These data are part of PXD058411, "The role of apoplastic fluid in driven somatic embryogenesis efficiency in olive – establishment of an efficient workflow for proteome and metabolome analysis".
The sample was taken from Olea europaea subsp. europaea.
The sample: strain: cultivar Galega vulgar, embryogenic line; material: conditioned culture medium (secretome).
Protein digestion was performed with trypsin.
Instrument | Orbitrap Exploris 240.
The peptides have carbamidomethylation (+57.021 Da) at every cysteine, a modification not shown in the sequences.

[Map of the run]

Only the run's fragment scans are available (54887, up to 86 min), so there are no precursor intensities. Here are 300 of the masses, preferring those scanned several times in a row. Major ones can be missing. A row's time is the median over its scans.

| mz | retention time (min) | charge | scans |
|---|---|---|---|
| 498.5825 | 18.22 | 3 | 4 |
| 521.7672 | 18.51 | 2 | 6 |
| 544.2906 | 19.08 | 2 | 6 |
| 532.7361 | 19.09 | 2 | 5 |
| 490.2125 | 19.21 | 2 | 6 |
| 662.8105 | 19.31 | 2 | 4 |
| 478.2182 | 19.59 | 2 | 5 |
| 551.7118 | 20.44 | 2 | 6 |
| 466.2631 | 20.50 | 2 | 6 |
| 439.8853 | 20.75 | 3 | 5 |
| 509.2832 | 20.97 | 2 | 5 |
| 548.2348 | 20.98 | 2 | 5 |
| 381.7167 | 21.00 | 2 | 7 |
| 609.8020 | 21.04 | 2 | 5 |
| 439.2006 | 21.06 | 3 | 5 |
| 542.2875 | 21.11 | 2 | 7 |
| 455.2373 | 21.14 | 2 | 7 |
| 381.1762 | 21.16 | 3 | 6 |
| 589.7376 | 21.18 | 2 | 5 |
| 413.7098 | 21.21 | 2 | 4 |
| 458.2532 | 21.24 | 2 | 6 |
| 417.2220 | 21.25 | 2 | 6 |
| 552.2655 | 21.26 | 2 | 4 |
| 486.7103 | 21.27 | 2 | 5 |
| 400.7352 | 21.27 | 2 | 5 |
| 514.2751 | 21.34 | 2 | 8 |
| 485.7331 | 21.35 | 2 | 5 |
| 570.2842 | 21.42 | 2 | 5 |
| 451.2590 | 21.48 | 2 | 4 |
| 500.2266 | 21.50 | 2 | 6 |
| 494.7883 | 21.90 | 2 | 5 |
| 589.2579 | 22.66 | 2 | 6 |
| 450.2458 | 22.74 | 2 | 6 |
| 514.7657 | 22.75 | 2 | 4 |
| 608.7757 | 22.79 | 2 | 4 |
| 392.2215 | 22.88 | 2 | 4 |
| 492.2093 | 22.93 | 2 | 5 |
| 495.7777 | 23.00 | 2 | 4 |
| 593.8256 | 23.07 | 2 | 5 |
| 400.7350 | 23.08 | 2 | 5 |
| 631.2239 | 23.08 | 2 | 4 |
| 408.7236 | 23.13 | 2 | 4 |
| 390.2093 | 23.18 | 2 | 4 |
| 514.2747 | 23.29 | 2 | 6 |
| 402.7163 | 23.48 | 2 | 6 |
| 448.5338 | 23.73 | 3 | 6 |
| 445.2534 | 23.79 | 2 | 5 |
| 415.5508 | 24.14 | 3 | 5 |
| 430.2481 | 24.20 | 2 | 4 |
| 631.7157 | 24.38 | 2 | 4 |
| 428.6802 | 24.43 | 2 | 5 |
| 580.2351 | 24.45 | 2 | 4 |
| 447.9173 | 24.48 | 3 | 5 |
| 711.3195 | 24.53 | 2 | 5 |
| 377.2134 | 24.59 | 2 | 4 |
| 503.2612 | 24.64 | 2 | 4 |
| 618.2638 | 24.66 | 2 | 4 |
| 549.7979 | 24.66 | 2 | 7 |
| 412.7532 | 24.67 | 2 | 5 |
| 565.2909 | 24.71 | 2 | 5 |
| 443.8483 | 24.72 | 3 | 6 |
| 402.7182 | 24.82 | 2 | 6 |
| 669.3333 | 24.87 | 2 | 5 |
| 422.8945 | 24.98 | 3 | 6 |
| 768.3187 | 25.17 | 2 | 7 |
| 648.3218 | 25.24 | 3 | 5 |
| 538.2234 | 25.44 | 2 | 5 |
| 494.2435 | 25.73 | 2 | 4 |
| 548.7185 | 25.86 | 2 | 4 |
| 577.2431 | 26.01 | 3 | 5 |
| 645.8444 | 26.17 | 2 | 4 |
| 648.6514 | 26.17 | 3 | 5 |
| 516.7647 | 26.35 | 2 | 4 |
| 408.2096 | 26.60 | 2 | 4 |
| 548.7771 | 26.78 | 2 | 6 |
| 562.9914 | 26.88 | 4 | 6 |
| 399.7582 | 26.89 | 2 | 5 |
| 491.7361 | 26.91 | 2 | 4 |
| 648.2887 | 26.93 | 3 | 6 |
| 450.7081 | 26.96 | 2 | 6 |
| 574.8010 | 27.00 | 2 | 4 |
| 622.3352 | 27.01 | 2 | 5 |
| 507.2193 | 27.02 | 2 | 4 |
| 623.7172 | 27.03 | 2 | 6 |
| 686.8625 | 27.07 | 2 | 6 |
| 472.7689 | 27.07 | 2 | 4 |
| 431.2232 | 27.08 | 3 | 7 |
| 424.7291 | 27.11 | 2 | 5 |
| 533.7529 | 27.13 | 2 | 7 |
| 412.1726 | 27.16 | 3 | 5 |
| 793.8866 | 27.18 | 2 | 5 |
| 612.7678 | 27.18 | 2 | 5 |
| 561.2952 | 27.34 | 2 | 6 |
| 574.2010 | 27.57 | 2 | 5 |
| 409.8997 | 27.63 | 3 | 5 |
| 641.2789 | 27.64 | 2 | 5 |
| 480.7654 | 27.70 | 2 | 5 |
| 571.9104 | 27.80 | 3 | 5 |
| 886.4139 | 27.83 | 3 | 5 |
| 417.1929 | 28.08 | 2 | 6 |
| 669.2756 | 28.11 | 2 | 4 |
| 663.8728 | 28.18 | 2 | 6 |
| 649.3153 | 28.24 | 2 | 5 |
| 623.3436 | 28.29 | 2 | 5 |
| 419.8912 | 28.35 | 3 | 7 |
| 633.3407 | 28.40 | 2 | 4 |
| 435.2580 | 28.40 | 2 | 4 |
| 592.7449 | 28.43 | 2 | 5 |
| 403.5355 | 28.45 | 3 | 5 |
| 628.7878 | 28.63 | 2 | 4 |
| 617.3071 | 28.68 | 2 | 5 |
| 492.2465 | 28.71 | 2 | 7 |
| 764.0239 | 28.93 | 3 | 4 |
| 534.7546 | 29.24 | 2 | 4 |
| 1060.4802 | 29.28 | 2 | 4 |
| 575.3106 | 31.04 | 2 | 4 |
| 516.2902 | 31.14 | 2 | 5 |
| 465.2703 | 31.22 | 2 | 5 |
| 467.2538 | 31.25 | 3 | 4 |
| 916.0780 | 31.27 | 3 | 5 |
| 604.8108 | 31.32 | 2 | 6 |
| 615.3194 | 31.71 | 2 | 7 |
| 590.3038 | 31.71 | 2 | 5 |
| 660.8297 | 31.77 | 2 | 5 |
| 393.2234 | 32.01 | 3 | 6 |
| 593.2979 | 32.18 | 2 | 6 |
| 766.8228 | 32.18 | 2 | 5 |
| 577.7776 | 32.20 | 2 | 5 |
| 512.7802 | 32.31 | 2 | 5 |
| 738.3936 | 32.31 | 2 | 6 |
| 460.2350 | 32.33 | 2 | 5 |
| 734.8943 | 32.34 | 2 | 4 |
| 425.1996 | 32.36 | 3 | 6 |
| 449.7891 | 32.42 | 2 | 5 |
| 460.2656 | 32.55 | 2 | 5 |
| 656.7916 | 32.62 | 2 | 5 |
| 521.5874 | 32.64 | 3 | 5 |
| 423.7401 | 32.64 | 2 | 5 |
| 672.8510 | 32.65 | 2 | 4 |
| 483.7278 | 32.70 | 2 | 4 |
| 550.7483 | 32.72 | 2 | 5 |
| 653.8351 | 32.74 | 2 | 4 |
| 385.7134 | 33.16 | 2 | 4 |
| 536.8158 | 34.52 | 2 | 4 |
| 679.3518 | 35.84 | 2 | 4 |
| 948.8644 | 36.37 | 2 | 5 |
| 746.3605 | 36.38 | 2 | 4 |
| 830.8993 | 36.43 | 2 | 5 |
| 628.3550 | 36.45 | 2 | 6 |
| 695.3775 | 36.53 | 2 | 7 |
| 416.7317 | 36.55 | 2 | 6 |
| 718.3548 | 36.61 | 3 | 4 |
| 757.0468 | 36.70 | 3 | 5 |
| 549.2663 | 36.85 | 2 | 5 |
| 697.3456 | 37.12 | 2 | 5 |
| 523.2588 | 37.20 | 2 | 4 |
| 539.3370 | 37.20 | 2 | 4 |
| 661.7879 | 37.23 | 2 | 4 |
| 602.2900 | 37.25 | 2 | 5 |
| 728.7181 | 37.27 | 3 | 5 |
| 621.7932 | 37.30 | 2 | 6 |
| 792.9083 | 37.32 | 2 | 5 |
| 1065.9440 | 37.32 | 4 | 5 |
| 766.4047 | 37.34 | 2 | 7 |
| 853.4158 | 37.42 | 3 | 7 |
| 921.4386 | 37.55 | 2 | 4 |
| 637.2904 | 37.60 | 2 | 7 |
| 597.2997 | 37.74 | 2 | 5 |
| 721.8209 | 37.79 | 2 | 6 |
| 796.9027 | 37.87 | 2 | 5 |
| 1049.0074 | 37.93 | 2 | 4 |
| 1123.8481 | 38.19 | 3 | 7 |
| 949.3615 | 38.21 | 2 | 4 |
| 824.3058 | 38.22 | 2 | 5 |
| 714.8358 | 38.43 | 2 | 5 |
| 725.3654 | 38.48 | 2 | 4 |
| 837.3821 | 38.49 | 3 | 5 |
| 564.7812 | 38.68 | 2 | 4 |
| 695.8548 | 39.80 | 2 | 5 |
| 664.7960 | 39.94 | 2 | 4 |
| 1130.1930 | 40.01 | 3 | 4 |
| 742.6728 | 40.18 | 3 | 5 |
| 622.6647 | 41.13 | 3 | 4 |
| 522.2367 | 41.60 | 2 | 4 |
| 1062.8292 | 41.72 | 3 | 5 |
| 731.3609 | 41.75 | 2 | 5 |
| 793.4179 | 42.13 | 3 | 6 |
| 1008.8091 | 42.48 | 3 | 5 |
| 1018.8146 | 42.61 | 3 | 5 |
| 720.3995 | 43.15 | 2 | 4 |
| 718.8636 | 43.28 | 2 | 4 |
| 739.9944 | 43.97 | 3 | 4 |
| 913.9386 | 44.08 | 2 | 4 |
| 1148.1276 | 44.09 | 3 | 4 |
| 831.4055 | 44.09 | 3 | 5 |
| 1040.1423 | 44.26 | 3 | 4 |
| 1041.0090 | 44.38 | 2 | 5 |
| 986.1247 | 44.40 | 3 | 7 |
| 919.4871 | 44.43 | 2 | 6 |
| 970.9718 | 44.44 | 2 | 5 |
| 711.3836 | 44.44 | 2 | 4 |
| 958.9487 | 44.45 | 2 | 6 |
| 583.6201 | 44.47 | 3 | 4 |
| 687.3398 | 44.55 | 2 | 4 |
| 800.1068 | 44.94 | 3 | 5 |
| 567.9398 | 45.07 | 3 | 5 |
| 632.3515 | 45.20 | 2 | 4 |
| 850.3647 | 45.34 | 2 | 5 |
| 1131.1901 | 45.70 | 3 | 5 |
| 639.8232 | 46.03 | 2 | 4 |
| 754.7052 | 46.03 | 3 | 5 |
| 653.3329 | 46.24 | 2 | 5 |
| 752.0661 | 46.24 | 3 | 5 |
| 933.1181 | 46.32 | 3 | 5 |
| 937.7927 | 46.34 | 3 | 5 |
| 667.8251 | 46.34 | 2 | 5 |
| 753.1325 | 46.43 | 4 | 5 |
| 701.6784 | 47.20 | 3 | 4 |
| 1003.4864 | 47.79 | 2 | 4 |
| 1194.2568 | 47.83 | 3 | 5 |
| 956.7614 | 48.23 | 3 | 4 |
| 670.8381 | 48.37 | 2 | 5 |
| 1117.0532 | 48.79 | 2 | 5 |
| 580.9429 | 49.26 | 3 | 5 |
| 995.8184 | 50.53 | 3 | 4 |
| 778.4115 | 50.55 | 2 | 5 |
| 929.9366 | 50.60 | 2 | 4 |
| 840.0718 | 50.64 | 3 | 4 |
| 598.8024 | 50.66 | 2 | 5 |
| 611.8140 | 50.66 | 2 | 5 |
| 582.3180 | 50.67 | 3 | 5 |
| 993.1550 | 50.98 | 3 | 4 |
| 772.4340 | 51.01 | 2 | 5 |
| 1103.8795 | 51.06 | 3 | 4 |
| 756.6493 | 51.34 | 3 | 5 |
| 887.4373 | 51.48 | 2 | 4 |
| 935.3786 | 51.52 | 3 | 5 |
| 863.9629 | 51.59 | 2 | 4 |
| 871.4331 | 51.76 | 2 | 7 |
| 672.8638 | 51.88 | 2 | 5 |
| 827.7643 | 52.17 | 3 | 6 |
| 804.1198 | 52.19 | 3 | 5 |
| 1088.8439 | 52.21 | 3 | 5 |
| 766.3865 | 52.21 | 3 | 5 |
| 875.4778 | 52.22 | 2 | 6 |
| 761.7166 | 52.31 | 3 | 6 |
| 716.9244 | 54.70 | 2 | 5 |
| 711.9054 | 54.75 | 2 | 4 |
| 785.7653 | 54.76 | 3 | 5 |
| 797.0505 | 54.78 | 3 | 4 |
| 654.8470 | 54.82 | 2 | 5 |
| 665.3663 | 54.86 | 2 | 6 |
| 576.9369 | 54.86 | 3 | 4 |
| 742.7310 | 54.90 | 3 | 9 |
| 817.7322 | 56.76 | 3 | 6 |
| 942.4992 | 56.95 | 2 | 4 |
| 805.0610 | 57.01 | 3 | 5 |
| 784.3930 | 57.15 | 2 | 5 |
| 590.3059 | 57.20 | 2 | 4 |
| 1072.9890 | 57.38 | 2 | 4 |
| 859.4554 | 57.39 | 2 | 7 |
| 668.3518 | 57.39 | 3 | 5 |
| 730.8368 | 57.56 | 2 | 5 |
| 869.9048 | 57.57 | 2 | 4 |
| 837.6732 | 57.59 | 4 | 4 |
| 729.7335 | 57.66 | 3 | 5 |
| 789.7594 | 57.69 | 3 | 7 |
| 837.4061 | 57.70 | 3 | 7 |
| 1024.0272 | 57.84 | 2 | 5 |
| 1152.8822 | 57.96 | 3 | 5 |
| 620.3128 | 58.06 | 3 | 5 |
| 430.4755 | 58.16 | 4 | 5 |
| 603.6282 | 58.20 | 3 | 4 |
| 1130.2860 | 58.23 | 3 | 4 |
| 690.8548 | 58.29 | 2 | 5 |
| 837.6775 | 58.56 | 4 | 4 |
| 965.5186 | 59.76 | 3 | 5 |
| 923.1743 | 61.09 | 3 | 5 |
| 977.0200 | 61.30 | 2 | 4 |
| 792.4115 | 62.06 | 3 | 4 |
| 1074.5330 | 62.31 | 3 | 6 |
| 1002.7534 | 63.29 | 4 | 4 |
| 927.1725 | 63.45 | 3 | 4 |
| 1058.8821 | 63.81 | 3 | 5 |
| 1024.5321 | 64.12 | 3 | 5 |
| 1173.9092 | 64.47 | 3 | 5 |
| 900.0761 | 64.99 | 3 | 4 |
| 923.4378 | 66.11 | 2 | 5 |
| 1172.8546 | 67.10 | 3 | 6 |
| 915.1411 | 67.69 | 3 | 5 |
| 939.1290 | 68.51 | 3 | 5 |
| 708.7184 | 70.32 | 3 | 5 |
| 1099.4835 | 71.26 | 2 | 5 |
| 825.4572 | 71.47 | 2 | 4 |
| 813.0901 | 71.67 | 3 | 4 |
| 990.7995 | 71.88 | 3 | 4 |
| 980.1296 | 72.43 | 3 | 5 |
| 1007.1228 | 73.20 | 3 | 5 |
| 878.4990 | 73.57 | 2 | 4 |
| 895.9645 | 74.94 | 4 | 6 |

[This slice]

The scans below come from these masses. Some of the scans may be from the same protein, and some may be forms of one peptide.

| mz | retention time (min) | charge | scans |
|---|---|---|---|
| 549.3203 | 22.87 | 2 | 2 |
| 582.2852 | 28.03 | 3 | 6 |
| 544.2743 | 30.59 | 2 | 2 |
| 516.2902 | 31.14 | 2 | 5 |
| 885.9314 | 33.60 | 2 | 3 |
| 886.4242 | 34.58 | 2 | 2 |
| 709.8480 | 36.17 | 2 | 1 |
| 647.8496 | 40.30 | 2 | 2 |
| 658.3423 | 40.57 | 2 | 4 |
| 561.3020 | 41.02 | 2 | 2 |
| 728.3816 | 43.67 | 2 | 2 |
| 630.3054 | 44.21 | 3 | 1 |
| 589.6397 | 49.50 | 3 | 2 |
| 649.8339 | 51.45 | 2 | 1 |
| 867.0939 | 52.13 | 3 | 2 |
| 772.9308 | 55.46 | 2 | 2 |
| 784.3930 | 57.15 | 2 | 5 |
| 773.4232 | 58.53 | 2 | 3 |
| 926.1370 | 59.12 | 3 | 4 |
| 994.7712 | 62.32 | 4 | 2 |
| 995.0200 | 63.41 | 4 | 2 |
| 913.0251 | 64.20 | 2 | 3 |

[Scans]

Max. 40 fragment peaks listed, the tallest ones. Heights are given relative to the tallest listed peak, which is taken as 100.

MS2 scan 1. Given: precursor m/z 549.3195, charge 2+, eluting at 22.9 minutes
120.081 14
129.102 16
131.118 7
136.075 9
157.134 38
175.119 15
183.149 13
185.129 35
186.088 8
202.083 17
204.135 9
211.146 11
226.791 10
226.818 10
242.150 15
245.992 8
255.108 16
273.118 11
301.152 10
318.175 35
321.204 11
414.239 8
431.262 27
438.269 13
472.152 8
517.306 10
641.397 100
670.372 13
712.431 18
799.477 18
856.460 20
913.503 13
Marked peaks: y6 (641.397), a2 (157.134), b2 (185.129), y3 (318.175), y4 (431.262), y7 (712.431), y8 (799.477), internal NS (202.083), internal ANS-18 (255.108), y1-18 (129.102), internal PIIN (438.269), y9 (913.503), internal PI-28 (183.149), internal PI (211.146), y6^2 (321.204), internal ANS (273.118), y3-17 (301.152), y2 (204.135), y4-17 (414.239), internal AN (186.088)
Rank 1: LANSAPIINGK (very strong)
Source protein: L-ascorbate oxidase homolog (OLEA9_A048283, A0A8S0UG91)

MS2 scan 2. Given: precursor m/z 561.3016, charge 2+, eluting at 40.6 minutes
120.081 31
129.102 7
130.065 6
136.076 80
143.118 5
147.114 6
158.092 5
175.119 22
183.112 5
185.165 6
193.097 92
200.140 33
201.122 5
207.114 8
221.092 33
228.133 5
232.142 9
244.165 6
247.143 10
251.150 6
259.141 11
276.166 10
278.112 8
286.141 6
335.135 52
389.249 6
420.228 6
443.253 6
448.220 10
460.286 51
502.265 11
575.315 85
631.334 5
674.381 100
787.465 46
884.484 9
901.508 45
Marked peaks: y6 (674.381), a2 (193.097), y5 (575.315), imm. Y (136.076), b3 (335.135), y4 (460.286), y7 (787.465), y8 (901.508), internal NL-28 (200.140), b2 (221.092), y1 (175.119), y2-17 (259.141), y2 (276.166), b4 (448.220), y8-17 (884.484), internal YN (278.112), internal VDA (286.141), y3 (389.249), internal NL (228.133), y1-17 (158.092)
Rank 1: GYNLVDALTR (very strong)
Source protein: L-ascorbate oxidase homolog (OLEA9_A048283, A0A8S0UG91)

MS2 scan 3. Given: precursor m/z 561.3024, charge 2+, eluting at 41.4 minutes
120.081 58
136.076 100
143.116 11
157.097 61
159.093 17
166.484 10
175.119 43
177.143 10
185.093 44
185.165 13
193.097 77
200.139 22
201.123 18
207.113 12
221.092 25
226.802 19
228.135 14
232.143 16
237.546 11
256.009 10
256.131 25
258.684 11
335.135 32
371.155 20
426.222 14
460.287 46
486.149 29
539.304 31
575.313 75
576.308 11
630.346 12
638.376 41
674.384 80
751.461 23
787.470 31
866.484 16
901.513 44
Same precursor as scan 2. The peaks in common include scan 2's b2, b3, y1, y4, y5, y6, y7 and y8.
Marked peaks: imm. Y (136.076), y6 (674.384), a2 (193.097), y5 (575.313), y4 (460.287), y8 (901.513), y1 (175.119), b3 (335.135), y7 (787.470), b2 (221.092), internal NL-28 (200.139), internal NL (228.135)
Rank 1: GYNLVDALTR (very strong)
Source protein: L-ascorbate oxidase homolog (OLEA9_A048283, A0A8S0UG91)

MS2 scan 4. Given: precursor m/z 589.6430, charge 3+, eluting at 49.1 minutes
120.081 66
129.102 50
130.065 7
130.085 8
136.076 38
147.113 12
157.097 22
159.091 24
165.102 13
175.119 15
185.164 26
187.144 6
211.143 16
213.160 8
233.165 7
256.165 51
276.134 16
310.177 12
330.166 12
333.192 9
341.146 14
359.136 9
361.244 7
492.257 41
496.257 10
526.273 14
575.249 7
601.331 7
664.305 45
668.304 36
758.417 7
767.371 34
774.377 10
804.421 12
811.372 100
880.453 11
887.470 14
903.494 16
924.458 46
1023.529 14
Marked peaks: imm. F (120.081), y1-18 (129.102), imm. Y (136.076), y5 (668.304), y6 (767.371), imm. W (159.091), b9 (887.470), internal PAGD (341.146), y1 (147.113), y2 (310.177), y7 (880.453), y3 (496.257), b8 (774.377), internal GDW (359.136), y1-17 (130.085), internal PAGDFS (575.249)
Rank 1: AKPAGDFSLLVGDWYK (strong)
Source protein: L-ascorbate oxidase homolog (OLEA9_A048283, A0A8S0UG91)

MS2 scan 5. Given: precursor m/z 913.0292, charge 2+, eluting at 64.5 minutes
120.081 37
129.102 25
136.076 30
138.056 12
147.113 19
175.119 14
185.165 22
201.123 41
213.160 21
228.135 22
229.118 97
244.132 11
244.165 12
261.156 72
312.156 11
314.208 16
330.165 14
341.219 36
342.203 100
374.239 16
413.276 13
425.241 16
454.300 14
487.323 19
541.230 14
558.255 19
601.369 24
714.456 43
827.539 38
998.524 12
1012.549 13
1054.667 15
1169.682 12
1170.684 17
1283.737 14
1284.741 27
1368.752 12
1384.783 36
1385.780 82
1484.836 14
Marked peaks: b3 (342.203), b2 (229.118), y2 (261.156), y6 (714.456), a2 (201.123), y7 (827.539), y12 (1384.783), internal NII (341.219), y1-18 (129.102), y5 (601.369), internal LV-28 (185.165), internal NI (228.135), internal LV (213.160), y4 (487.323), y1 (147.113), y10+i (1170.684), a3 (314.208), y3 (374.239), y9 (1054.667), y11 (1283.737), y10 (1169.682), b9 (998.524), y2-17 (244.132)
Rank 1: LDLVTNDNIILNLINK (very strong)
Source protein: L-ascorbate oxidase homolog (OLEA9_A048283, A0A8S0UG91)

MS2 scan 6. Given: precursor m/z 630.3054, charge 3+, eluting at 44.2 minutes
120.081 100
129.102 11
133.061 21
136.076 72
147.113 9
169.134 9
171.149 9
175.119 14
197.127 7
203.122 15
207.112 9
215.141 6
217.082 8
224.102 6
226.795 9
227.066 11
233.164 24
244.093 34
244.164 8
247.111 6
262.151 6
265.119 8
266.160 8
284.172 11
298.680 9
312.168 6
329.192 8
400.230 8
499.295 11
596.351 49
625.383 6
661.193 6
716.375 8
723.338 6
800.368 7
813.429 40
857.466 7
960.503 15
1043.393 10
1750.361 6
Marked peaks: imm. F (120.081), imm. Y (136.076), y7 (813.429), b2 (244.093), y8 (960.503), b2-17 (227.066), y2 (284.172), y1-18 (129.102), y1 (147.113), y2-18 (266.160), y6 (716.375), internal YT (265.119), internal TL-18 (197.127), internal TL (215.141)
Rank 1: DQIGSYTYFPSTLMHK isolated at M+1 (strong)
Source protein: L-ascorbate oxidase homolog (OLEA9_A048283, A0A8S0UG91)

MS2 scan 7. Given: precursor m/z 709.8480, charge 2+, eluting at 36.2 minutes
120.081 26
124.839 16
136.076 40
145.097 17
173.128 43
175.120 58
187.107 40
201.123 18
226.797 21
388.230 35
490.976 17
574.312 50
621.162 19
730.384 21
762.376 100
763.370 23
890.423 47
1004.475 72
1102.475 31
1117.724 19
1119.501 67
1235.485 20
Marked peaks: y6 (762.376), y8 (1004.475), y9 (1119.501), y1 (175.120), y4 (574.312), y7 (890.423), internal SL-28 (173.128), b2 (187.107), y3 (388.230), y9-17 (1102.475), internal SL (201.123)
Rank 1: VSLDNQGMWNVR (very strong)
Source protein: L-ascorbate oxidase homolog (OLEA9_A048283, A0A8S0UG91)

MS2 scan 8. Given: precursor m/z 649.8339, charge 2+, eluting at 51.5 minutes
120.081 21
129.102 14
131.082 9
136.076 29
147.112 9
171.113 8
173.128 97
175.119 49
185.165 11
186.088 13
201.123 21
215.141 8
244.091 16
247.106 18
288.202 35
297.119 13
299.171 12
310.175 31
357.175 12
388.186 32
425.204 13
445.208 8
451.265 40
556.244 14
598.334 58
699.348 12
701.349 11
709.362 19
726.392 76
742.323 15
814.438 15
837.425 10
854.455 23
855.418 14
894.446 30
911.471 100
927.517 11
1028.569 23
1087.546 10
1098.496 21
Marked peaks: y7 (911.471), y5 (726.392), y4 (598.334), y1 (175.119), y3 (451.265), y2 (288.202), b3 (388.186), y7-17 (894.446), imm. Y (136.076), y6 (854.455), imm. F (120.081), y5-17 (709.362), a2 (247.106), b5-17 (556.244), internal GQ (186.088), internal LGQ (299.171), y6-17 (837.425), b4 (445.208), internal LG (171.113)
Rank 1: (pyro)-QYLGQQFYLR (very strong)
Source protein: L-ascorbate oxidase homolog (OLEA9_A048283, A0A8S0UG91)
Probably co-isolated: SAITLLDLYYK, 2+, precursor 650.37. Ions: y1 (147.112), y2 (310.175), y5 (701.349), y6 (814.438), y7 (927.517), y8 (1028.569)

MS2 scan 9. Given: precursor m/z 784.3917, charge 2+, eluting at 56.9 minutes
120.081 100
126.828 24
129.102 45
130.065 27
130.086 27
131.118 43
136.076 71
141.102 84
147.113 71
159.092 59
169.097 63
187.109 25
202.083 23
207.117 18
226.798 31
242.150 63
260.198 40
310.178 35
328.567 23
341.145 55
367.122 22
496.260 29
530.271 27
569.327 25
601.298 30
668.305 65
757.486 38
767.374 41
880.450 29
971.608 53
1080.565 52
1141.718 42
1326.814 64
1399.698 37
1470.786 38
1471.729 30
Relative to scan 4, the neutral mass is about 199.14 Da lighter. The peaks in common include that scan's y1, y2, y3, y5, y6 and y7.
Marked peaks: imm. F (120.081), a2 (141.102), y1 (147.113), imm. Y (136.076), y5 (668.305), b2 (169.097), imm. W (159.092), b4 (341.145), y9 (1080.565), y1-18 (129.102), y6 (767.374), y12 (1399.698), y2 (310.178), y3 (496.260), y7 (880.450), y1-17 (130.086)
Rank 1: PAGDFSLLVGDWYK (very strong)
Source protein: L-ascorbate oxidase homolog (OLEA9_A048283, A0A8S0UG91)

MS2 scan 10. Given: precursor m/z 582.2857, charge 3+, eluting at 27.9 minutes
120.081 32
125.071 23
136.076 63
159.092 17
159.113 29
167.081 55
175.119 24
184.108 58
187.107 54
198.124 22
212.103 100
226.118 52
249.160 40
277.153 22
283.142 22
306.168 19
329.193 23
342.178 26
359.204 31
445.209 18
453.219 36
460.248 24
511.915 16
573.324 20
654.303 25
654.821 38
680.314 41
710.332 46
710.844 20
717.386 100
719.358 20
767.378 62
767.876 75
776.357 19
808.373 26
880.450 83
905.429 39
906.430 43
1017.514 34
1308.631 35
Marked peaks: b2 (212.103), y7 (717.386), y8 (880.450), y14^2+i (767.876), imm. Y (136.076), y14^2 (767.378), a2 (184.108), internal PQ (226.118), b7-18 (710.332), y12^2 (654.821), y12 (1308.631), y9 (1017.514), imm. F (120.081), y3 (359.204), y3-17 (342.178), internal PQGSFH (654.303), y1 (175.119), y4 (460.248), internal PQG (283.142), internal PQ-28 (198.124), y14^3 (511.915)
Rank 1: PNPQGSFHYGSITPSR (very strong)
Source protein: L-ascorbate oxidase homolog (OLEA9_A048283, A0A8S0UG91)

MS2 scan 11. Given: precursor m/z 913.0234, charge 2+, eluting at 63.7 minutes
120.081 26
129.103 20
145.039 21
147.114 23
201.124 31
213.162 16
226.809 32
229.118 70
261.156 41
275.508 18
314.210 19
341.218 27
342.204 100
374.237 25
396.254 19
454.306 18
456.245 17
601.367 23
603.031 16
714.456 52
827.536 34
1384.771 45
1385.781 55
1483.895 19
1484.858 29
Same precursor as scan 5. The peaks in common include that scan's b3, y1, y2, y3, y5, y6, y7 and y12.
Marked peaks: b3 (342.204), b2 (229.118), y12+i (1385.781), y6 (714.456), y12 (1384.771), y2 (261.156), y7 (827.536), a2 (201.124), internal NII (341.218), y3 (374.237), y5 (601.367), y1 (147.114), y1-18 (129.103), a3 (314.210), internal NIIL (454.306), internal DNII (456.245), internal LV (213.162)
Rank 1: LDLVTNDNIILNLINK (very strong)
Source protein: L-ascorbate oxidase homolog (OLEA9_A048283, A0A8S0UG91)

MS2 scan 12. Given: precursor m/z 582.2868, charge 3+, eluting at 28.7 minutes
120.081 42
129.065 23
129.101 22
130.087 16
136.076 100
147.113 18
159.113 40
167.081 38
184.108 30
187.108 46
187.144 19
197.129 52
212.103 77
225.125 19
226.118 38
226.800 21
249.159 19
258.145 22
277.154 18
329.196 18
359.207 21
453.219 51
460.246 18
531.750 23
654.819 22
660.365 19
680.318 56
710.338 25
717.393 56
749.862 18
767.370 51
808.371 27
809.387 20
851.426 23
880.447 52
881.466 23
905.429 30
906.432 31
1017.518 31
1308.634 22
The same precursor as scan 10. Recurring here: scan 10's y3, y4, y7, y8, y9, y12, y12^2 and y14^2.
Marked peaks: imm. Y (136.076), b2 (212.103), y7 (717.393), y8 (880.447), y14^2 (767.370), imm. F (120.081), internal PQ (226.118), y9 (1017.518), a2 (184.108), b7-18 (710.338), internal GSI (258.145), y12^2 (654.819), y12 (1308.634), y3 (359.207), y6 (660.365), y4 (460.246)
Rank 1: PNPQGSFHYGSITPSR (very strong)
Source protein: L-ascorbate oxidase homolog (OLEA9_A048283, A0A8S0UG91)

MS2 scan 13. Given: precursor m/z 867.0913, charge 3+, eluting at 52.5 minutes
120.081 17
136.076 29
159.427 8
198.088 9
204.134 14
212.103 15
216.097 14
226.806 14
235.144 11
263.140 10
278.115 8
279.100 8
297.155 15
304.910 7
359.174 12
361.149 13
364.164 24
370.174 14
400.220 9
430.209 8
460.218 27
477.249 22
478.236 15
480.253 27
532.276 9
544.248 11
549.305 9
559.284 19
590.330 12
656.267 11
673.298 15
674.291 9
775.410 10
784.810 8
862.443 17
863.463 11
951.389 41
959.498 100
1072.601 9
Marked peaks: y9 (959.498), imm. Y (136.076), y9^2 (480.253), b4-18 (460.218), y3 (364.164), y4 (477.249), b5-18 (559.284), imm. F (120.081), y8 (862.443), internal PN (212.103), b4 (478.236), internal PNFANE (673.298), y2 (204.134), internal NT (216.097), internal PSNA (370.174), b3-18 (359.174), y5 (590.330), a2 (235.144), internal PNFAN (544.248), y7 (775.410), b2 (263.140), internal NT-18 (198.088), internal PNFA (430.209), internal YD (279.100), internal YN (278.115)
Rank 1: VYNTVPNFANEYDIPSNALLCGK (strong)
Source protein: L-ascorbate oxidase homolog (OLEA9_A048283, A0A8S0UG91)

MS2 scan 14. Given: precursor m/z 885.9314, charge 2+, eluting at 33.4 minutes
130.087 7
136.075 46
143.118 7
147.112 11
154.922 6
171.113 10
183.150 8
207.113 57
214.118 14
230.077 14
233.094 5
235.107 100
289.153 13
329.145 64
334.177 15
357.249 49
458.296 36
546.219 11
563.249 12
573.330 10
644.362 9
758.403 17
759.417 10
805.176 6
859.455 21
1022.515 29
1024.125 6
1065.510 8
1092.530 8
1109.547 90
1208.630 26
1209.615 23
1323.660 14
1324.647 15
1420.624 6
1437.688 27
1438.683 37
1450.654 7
Marked peaks: b2 (235.107), y10 (1109.547), internal VND (329.145), a2 (207.113), y3 (357.249), imm. Y (136.075), y13+i (1438.683), y4 (458.296), y9 (1022.515), y13 (1437.688), y11 (1208.630), y8 (859.455), y7 (758.403), b3 (334.177), y12 (1323.660), internal ND (230.077), internal VN (214.118), b5 (563.249), y1 (147.112), b5-17 (546.219), internal AV (171.113), y5 (573.330), y6 (644.362), y10-17 (1092.530), internal AV-28 (143.118), y1-17 (130.087)
Rank 1: YAVNDVSYTNADTPLK (very strong)
Source protein: L-ascorbate oxidase homolog (OLEA9_A048283, A0A8S0UG91)

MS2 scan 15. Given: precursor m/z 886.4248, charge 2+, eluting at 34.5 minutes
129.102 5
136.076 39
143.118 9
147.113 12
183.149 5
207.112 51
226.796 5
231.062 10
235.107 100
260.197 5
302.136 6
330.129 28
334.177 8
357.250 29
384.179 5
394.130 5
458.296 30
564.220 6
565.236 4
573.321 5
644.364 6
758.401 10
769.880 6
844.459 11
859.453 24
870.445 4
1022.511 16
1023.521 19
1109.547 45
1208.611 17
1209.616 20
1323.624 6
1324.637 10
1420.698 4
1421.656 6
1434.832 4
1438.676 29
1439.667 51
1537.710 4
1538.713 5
Compared with scan 14, the neutral mass is about 0.99 Da heavier. Shared peaks include scan 14's y4, y5, y6, y7, y8, y9, y10 and y11. Shifted by that mass: scan 14's y13 to 1438.676.
Marked peaks: b2 (235.107), a2 (207.112), y10 (1109.547), imm. Y (136.076), y4 (458.296), y3 (357.250), y13 (1438.676), internal VN(deam)D (330.129), y8 (859.453), y11+i (1209.616), y9+i (1023.521), y11 (1208.611), y9 (1022.511), y1 (147.113), y7 (758.401), internal N(deam)D (231.062), b3 (334.177), y13-17 (1421.656), internal DVS (302.136), y12 (1323.624), b5 (564.220), y6 (644.364), y5 (573.321), y2 (260.197), y1-18 (129.102), y14+i (1538.713), y14 (1537.710)
Rank 1: YAVN(deam)DVSYTNADTPLK (strong)
Source protein: L-ascorbate oxidase homolog (OLEA9_A048283, A0A8S0UG91)

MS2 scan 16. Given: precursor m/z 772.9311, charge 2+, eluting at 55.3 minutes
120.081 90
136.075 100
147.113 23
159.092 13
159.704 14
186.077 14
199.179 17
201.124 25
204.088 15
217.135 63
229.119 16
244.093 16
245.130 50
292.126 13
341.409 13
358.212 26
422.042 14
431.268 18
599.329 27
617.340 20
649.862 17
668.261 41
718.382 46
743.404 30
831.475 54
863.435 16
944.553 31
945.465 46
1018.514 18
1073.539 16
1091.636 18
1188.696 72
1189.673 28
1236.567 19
Marked peaks: imm. F (120.081), y10 (1188.696), internal PF-28 (217.135), y7 (831.475), internal PF (245.130), y6 (718.382), y8 (944.553), internal PFL (358.212), a2 (201.124), y1 (147.113), y5 (617.340), y4 (431.268), y9 (1091.636), y11-18^2 (649.862), b2 (229.119), internal DQ (244.093), imm. W (159.092)
Rank 1: LDQPFLLTWNGIK (very strong)
Source protein: L-ascorbate oxidase homolog (OLEA9_A048283, A0A8S0UG91)

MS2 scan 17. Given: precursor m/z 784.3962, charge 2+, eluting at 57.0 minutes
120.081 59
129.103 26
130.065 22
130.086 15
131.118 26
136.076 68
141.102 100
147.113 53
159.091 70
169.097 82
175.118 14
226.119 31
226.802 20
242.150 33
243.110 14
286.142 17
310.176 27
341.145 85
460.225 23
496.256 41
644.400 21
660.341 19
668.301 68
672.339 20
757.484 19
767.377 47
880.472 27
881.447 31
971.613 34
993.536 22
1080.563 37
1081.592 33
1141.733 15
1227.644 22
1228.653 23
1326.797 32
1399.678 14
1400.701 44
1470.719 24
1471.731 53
Same precursor as scan 9 and at about the same time. Recurring here: scan 9's b4, y1, y2, y3, y5, y6, y9 and y12.
Marked peaks: a2 (141.102), b4 (341.145), b2 (169.097), imm. W (159.091), imm. Y (136.076), y5 (668.301), imm. F (120.081), y1 (147.113), y6 (767.377), y3 (496.256), y9 (1080.563), b3 (226.119), y7 (880.472), y2 (310.176), y1-18 (129.103), y13 (1470.719), y10+i (1228.653), y8 (993.536), y10 (1227.644), y1-17 (130.086), y12 (1399.678)
Rank 1: PAGDFSLLVGDWYK (very strong)
Source protein: L-ascorbate oxidase homolog (OLEA9_A048283, A0A8S0UG91)

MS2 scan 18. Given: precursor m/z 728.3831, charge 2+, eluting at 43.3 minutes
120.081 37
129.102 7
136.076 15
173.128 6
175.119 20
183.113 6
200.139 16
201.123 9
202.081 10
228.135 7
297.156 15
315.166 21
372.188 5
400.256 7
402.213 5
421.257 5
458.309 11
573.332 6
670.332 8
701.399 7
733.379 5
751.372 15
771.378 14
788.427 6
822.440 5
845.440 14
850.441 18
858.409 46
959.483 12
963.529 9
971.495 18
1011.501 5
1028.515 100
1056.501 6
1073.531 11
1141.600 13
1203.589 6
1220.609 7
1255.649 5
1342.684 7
Marked peaks: y9 (1028.515), y7 (858.409), imm. F (120.081), b3 (315.166), y1 (175.119), y8 (971.495), internal NI-28 (200.139), b3-18 (297.156), y6 (771.378), y10 (1141.600), internal SN (202.081), b2 (201.123), y5 (670.332), y12 (1342.684), internal NI (228.135), a2 (173.128), b2-18 (183.113), internal SNIG (372.188), y11 (1255.649)
Rank 1: ISNIGLSTSFNFR (very strong)
Source protein: L-ascorbate oxidase homolog (OLEA9_A048283, A0A8S0UG91)

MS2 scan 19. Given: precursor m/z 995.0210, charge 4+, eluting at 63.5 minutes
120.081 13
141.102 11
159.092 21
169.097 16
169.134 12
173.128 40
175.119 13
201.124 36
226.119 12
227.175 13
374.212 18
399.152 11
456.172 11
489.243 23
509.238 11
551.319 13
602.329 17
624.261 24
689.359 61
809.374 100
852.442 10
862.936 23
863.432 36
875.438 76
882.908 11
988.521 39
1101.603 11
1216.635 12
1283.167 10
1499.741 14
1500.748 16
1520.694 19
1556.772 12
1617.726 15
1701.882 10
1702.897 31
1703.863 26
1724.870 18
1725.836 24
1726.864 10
Marked peaks: y7 (875.438), y6 (689.359), a2 (173.128), y8 (988.521), b2 (201.124), y16^2+i (863.432), b16+i (1702.897), y4 (489.243), y16^2 (862.936), imm. W (159.092), y3 (374.212), y16 (1724.870), y5 (602.329), internal AP (169.097), y13+i (1500.748), y13 (1499.741), internal IL (227.175), internal PVSGPL (551.319), y1 (175.119), internal PAG (226.119), y14 (1556.772), y10 (1216.635), internal AP-28 (141.102), internal PADD (399.152), internal PAGPAD (509.238), y9 (1101.603), b16 (1701.882)
Rank 1: TVLTTTAVLHYTNSQAPVSGPLPAGPADDILWSIDQAR isolated at M+1 (strong)
Source protein: L-ascorbate oxidase homolog (OLEA9_A048283, A0A8S0UG91)

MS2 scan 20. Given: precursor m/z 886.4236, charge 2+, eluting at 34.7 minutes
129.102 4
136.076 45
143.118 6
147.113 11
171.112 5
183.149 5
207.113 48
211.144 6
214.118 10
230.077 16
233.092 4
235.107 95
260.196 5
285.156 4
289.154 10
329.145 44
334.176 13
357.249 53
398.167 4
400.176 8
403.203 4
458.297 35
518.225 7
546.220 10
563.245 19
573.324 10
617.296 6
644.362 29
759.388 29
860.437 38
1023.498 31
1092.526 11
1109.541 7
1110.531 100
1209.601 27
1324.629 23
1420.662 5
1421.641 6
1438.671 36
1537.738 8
Same precursor as scan 15 and at about the same time. A modification may sit on another residue here, which would move the fragments between the two sites. Recurring here: scan 15's y1, y2, y3, y4, y5, y6, y13 and y14.
Marked peaks: y10 (1110.531), b2 (235.107), y3 (357.249), a2 (207.113), imm. Y (136.076), internal VND (329.145), y8 (860.437), y13 (1438.671), y4 (458.297), y9 (1023.498), y6 (644.362), y7 (759.388), y11 (1209.601), y12 (1324.629), b5 (563.245), internal ND (230.077), b3 (334.176), y1 (147.113), y10-18 (1092.526), y5 (573.324), b5-17 (546.220), internal VN (214.118), y14 (1537.738), internal AV-28 (143.118), y13-17 (1421.641), internal PL (211.144), internal AV (171.112), y2 (260.196), y13-18 (1420.662), internal PL-28 (183.149), y1-18 (129.102), internal AVN (285.156)
Rank 1: YAVNDVSYTN(deam)ADTPLK (very strong)
Source protein: L-ascorbate oxidase homolog (OLEA9_A048283, A0A8S0UG91)

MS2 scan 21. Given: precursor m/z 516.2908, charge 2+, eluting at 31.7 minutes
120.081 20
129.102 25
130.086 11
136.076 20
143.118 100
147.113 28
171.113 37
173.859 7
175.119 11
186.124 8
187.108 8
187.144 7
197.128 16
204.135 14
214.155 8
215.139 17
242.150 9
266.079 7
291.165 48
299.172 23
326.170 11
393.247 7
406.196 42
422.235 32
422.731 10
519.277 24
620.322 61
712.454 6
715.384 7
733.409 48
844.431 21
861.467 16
Marked peaks: a2 (143.118), y6 (620.322), y7 (733.409), y3 (291.165), y4 (406.196), b2 (171.113), y8-18^2 (422.235), y1 (147.113), y1-18 (129.102), y5 (519.277), b3 (299.172), y8-17 (844.431), internal LT (215.139), y8 (861.467), internal LT-18 (197.128), y2 (204.135), y1-17 (130.086), internal LQ (242.150), y2-17 (187.108), internal LQ-28 (214.155), y2-18 (186.124), internal LT-28 (187.144)
Rank 1: GLQLTLDSGK (very strong)
Source protein: L-ascorbate oxidase homolog (OLEA9_A048283, A0A8S0UG91)

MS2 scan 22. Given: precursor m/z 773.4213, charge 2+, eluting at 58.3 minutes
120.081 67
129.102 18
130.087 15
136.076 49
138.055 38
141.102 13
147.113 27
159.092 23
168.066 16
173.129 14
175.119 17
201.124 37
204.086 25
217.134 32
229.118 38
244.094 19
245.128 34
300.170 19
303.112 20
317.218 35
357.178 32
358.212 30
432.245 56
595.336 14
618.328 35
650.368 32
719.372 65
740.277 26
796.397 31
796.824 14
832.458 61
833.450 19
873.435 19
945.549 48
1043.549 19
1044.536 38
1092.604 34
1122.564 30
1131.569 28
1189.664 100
Against scan 16, this peptide measures about 0.98 Da heavier. The peaks in common include that scan's b2 and y1. Moved by the same mass: that scan's y4 to 432.245, y5 to 618.328, y6 to 719.372, y7 to 832.458, y8 to 945.549.
Marked peaks: y10 (1189.664), imm. F (120.081), y6 (719.372), y7 (832.458), y4 (432.245), y8 (945.549), b2 (229.118), a2 (201.124), y5 (618.328), y3 (317.218), internal PF (245.128), y9 (1092.604), internal PF-28 (217.134), b3 (357.178), internal PFL (358.212), y1 (147.113), imm. W (159.092), internal DQ (244.094), y1-18 (129.102), y1-17 (130.087), y10^2 (595.336)
Rank 1: LDQPFLLTWN(deam)GIK (very strong)
Source protein: L-ascorbate oxidase homolog (OLEA9_A048283, A0A8S0UG91)

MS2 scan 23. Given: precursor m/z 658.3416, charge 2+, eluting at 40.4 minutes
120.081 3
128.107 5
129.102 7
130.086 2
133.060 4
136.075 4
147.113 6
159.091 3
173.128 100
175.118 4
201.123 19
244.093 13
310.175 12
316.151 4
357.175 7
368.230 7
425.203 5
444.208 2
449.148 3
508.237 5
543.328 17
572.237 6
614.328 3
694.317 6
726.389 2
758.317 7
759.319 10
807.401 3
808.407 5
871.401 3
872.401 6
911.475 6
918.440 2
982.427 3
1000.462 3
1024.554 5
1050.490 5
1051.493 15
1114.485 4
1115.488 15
Relative to scan 8, this peptide measures about 17.02 Da heavier. Recurring here: that scan's y1, y5 and y7.
Marked peaks: y7 (911.475), y8 (1024.554), y1 (175.118), imm. Y (136.075), imm. F (120.081), y5 (726.389)
Rank 1: QYLGQQFYLR (strong)
Source protein: L-ascorbate oxidase homolog (OLEA9_A048283, A0A8S0UG91)
Probably co-isolated: TVDQLWM(ox)DYK, 2+, precursor 657.81. Ions: y1 (147.113), b2 (201.123), y2 (310.175), b3 (316.151), y3 (425.203), b4 (444.208), y4 (572.237), y5 (758.317), y6 (871.401), y8 (1114.485)

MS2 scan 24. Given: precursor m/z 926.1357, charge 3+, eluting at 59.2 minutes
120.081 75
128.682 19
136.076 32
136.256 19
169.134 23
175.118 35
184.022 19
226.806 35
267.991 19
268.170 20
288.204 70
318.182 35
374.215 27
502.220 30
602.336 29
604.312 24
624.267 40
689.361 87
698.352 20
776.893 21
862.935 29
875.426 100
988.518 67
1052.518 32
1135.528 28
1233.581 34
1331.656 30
Marked peaks: y7 (875.426), y6 (689.361), y8 (988.518), y1 (175.118), b11 (1052.518), y11 (1331.656), b5 (502.220), y5 (602.336), y16^2 (862.935), y3 (374.215), b7 (698.352)
Rank 1: TNSQAPVSGPLPAGPADDILWSIDQAR (strong)
Source protein: L-ascorbate oxidase homolog (OLEA9_A048283, A0A8S0UG91)

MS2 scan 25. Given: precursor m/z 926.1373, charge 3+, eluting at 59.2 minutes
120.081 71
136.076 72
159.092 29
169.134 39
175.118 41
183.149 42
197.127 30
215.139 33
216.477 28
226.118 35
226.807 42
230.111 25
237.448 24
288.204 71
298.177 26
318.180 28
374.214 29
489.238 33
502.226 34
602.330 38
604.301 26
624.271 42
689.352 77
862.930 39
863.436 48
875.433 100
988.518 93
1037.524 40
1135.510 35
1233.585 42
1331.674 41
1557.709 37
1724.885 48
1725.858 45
The same precursor as scan 24 and at about the same time. Shared peaks include that scan's y1, y3, y5, y6, y7, y8, y11 and y16^2.
Marked peaks: y7 (875.433), y8 (988.518), y6 (689.352), y16^2+i (863.436), y16 (1724.885), y11 (1331.674), y1 (175.118), y16^2 (862.930), internal PV-28 (169.134), y5 (602.330), internal PAG (226.118), b5 (502.226), y4 (489.238), internal PV (197.127), imm. W (159.092), y3 (374.214)
Rank 1: TNSQAPVSGPLPAGPADDILWSIDQAR (strong)
Source protein: L-ascorbate oxidase homolog (OLEA9_A048283, A0A8S0UG91)

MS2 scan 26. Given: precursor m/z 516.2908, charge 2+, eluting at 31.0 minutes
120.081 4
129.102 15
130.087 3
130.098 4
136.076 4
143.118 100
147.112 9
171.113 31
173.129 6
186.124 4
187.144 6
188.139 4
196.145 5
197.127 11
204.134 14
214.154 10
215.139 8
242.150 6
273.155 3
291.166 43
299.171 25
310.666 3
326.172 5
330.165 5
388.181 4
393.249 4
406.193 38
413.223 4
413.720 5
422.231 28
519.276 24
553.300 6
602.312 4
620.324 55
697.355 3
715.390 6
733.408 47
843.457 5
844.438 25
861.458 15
Same precursor as scan 21. Recurring here: scan 21's y1, y2, y3, y4, y5, y6, y7 and y8.
Marked peaks: a2 (143.118), y6 (620.324), y7 (733.408), y3 (291.166), y4 (406.193), b2 (171.113), y8-18^2 (422.231), b3 (299.171), y8-17 (844.438), y5 (519.276), y8 (861.458), y1-18 (129.102), y2 (204.134), internal LT-18 (197.127), internal LQ-28 (214.154), y1 (147.112), internal LT (215.139), internal LT-28 (187.144), internal LQ (242.150), internal TLD (330.165), y8-18 (843.457), y2-18 (186.124), y6-18 (602.312), y4-18 (388.181), y6^2 (310.666), y3-18 (273.155), y1-17 (130.087)
Rank 1: GLQLTLDSGK (very strong)
Source protein: L-ascorbate oxidase homolog (OLEA9_A048283, A0A8S0UG91)

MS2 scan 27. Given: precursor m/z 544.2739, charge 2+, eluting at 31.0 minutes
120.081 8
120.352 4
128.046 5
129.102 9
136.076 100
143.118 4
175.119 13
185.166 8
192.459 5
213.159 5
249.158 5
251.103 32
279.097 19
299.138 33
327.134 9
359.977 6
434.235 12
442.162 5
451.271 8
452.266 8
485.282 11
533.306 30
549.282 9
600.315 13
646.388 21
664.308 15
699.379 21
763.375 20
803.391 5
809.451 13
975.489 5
Marked peaks: imm. Y (136.076), internal YY-28 (299.138), a2 (251.103), y5 (533.306), y6 (646.388), b2 (279.097), y7 (809.451), y1 (175.119), y4 (434.235), internal YY (327.134), internal IV-28 (185.166), b3 (442.162), internal IV (213.159)
Rank 1: DYYIVASTR (strong)
Source protein: L-ascorbate oxidase homolog (OLEA9_A048283, A0A8S0UG91)

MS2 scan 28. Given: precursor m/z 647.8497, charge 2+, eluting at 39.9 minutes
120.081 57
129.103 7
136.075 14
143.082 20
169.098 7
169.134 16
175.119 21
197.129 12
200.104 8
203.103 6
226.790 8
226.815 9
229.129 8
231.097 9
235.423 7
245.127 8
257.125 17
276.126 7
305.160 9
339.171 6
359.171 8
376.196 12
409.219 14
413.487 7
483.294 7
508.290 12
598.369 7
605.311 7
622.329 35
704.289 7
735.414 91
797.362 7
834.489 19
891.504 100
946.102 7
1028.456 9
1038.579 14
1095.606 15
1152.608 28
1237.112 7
Marked peaks: y8 (891.504), y6 (735.414), imm. F (120.081), y5 (622.329), y11 (1152.608), y1 (175.119), b2 (143.082), y7 (834.489), b4 (257.125), y10 (1095.606), y3 (409.219), y9 (1038.579), imm. Y (136.075), y4 (508.290), b3 (200.104), y2-17 (229.129), y5-17 (605.311)
Rank 1: AAGGFGVLNVYAR (very strong)
Source protein: L-ascorbate oxidase homolog (OLEA9_A048283, A0A8S0UG91)

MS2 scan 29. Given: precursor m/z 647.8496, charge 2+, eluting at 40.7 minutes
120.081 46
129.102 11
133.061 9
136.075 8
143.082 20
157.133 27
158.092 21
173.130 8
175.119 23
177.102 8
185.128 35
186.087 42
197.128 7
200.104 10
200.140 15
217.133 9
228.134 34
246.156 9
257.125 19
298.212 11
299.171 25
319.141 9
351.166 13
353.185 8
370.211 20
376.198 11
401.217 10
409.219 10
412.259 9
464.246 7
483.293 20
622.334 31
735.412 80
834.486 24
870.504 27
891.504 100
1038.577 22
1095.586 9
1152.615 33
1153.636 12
Same precursor as scan 28. The peaks in common include scan 28's y3, y5, y6, y7, y8, y9, y10 and y11.
Marked peaks: y8 (891.504), y6 (735.412), imm. F (120.081), internal AGG (186.087), internal LN (228.134), y11 (1152.615), y5 (622.334), y7 (834.486), y1 (175.119), y9 (1038.577), y1-17 (158.092), b2 (143.082), b4 (257.125), internal LN-28 (200.140), y3 (409.219), b3 (200.104), y10 (1095.586), y2 (246.156), internal GGFG (319.141), imm. Y (136.075)
Rank 1: AAGGFGVLNVYAR (very strong)
Source protein: L-ascorbate oxidase homolog (OLEA9_A048283, A0A8S0UG91)

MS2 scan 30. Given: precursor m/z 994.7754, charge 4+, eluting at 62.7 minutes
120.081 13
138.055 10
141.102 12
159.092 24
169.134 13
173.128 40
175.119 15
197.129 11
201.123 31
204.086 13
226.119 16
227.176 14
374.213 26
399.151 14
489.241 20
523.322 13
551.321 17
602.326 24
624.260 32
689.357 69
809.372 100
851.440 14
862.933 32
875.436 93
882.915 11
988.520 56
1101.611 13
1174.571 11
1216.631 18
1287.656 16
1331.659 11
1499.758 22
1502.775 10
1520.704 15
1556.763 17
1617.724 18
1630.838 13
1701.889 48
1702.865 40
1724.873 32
Relative to scan 25, the neutral mass is about 1199.68 Da heavier. Shared peaks include scan 25's y4, y5, y6, y7, y8, y11, y16 and y16^2. Shifted by that mass: that scan's b5 to 1701.889 (b16 here).
Marked peaks: y7 (875.436), y6 (689.357), y8 (988.520), b16 (1701.889), a2 (173.128), y16 (1724.873), y16^2 (862.933), b2 (201.123), y3 (374.213), imm. W (159.092), y5 (602.326), y13 (1499.758), y4 (489.241), y10 (1216.631), y14 (1556.763), internal PVSGPL (551.321), internal PAG (226.119), y1 (175.119), internal IL (227.176), internal PADD (399.151), b16^2 (851.440), b15 (1630.838), internal PV-28 (169.134), y9 (1101.611), internal PV (197.129), y11 (1331.659), b14 (1502.775)
Rank 1: TVLTTTAVLHYTNSQAPVSGPLPAGPADDILWSIDQAR (strong)
Source protein: L-ascorbate oxidase homolog (OLEA9_A048283, A0A8S0UG91)

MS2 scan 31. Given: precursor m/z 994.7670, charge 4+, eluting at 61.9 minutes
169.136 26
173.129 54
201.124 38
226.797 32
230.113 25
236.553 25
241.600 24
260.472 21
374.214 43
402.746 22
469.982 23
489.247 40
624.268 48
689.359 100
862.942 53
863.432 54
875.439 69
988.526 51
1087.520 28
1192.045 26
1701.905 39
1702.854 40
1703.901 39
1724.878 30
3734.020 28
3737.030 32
Same precursor as scan 30. The peaks in common include that scan's b16, y3, y4, y6, y7, y8, y16 and y16^2.
Marked peaks: y6 (689.359), y7 (875.439), a2 (173.129), y16^2 (862.942), y8 (988.526), y3 (374.214), y4 (489.247), b16 (1701.905), b2 (201.124), y16 (1724.878)
Rank 1: TVLTTTAVLHYTNSQAPVSGPLPAGPADDILWSIDQAR (weak)
Source protein: L-ascorbate oxidase homolog (OLEA9_A048283, A0A8S0UG91), if the peptide is right

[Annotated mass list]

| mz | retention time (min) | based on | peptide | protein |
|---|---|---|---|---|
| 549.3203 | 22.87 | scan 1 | LANSAPIINGK | L-ascorbate oxidase homolog (A0A8S0UG91) |
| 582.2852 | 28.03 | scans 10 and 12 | PNPQGSFHYGSITPSR | L-ascorbate oxidase homolog (A0A8S0UG91) |
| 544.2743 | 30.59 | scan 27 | DYYIVASTR | L-ascorbate oxidase homolog (A0A8S0UG91) |
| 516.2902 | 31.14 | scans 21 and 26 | GLQLTLDSGK | L-ascorbate oxidase homolog (A0A8S0UG91) |
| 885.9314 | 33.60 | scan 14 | YAVNDVSYTNADTPLK | L-ascorbate oxidase homolog (A0A8S0UG91) |
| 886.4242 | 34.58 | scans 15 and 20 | YAVNDVSYTN(deam)ADTPLK | L-ascorbate oxidase homolog (A0A8S0UG91) |
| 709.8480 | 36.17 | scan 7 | VSLDNQGMWNVR | L-ascorbate oxidase homolog (A0A8S0UG91) |
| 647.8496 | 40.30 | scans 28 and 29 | AAGGFGVLNVYAR | L-ascorbate oxidase homolog (A0A8S0UG91) |
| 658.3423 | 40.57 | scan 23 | QYLGQQFYLR | L-ascorbate oxidase homolog (A0A8S0UG91) |
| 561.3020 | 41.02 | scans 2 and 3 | GYNLVDALTR | L-ascorbate oxidase homolog (A0A8S0UG91) |
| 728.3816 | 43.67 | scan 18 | ISNIGLSTSFNFR | L-ascorbate oxidase homolog (A0A8S0UG91) |
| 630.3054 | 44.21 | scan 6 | DQIGSYTYFPSTLMHK isolated at M+1 | L-ascorbate oxidase homolog (A0A8S0UG91) |
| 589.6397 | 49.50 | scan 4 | AKPAGDFSLLVGDWYK | L-ascorbate oxidase homolog (A0A8S0UG91) |
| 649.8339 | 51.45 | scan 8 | (pyro)-QYLGQQFYLR | L-ascorbate oxidase homolog (A0A8S0UG91) |
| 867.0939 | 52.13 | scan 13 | VYNTVPNFANEYDIPSNALLCGK | L-ascorbate oxidase homolog (A0A8S0UG91) |
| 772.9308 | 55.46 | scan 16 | LDQPFLLTWNGIK | L-ascorbate oxidase homolog (A0A8S0UG91) |
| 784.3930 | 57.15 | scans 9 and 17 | PAGDFSLLVGDWYK | L-ascorbate oxidase homolog (A0A8S0UG91) |
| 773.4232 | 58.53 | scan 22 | LDQPFLLTWN(deam)GIK | L-ascorbate oxidase homolog (A0A8S0UG91) |
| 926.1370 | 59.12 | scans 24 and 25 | TNSQAPVSGPLPAGPADDILWSIDQAR | L-ascorbate oxidase homolog (A0A8S0UG91) |
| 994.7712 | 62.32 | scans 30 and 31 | TVLTTTAVLHYTNSQAPVSGPLPAGPADDILWSIDQAR | L-ascorbate oxidase homolog (A0A8S0UG91) |
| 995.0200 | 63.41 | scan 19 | TVLTTTAVLHYTNSQAPVSGPLPAGPADDILWSIDQAR isolated at M+1 | L-ascorbate oxidase homolog (A0A8S0UG91) |
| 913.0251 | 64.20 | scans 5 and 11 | LDLVTNDNIILNLINK | L-ascorbate oxidase homolog (A0A8S0UG91) |

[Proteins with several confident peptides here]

- Scans 1, 2, 3, 4, 5, 6, 7, 8, 9, 10, 11, 12, 13, 14, 15, 16, 17, 18, 19, 20, 21, 22, 23, 24, 25, 26, 27, 28, 29 and 30: 18 peptides of L-ascorbate oxidase homolog (OLEA9_A048283, A0A8S0UG91). These scans cover residues 61-89, 120-148, 156-171, 176-185, 215-227, 271-279, 283-320, 333-348, 352-362, 365-380, 458-467, 482-493 and 500-532 of its 538 residues. Scan 31 may belong here too.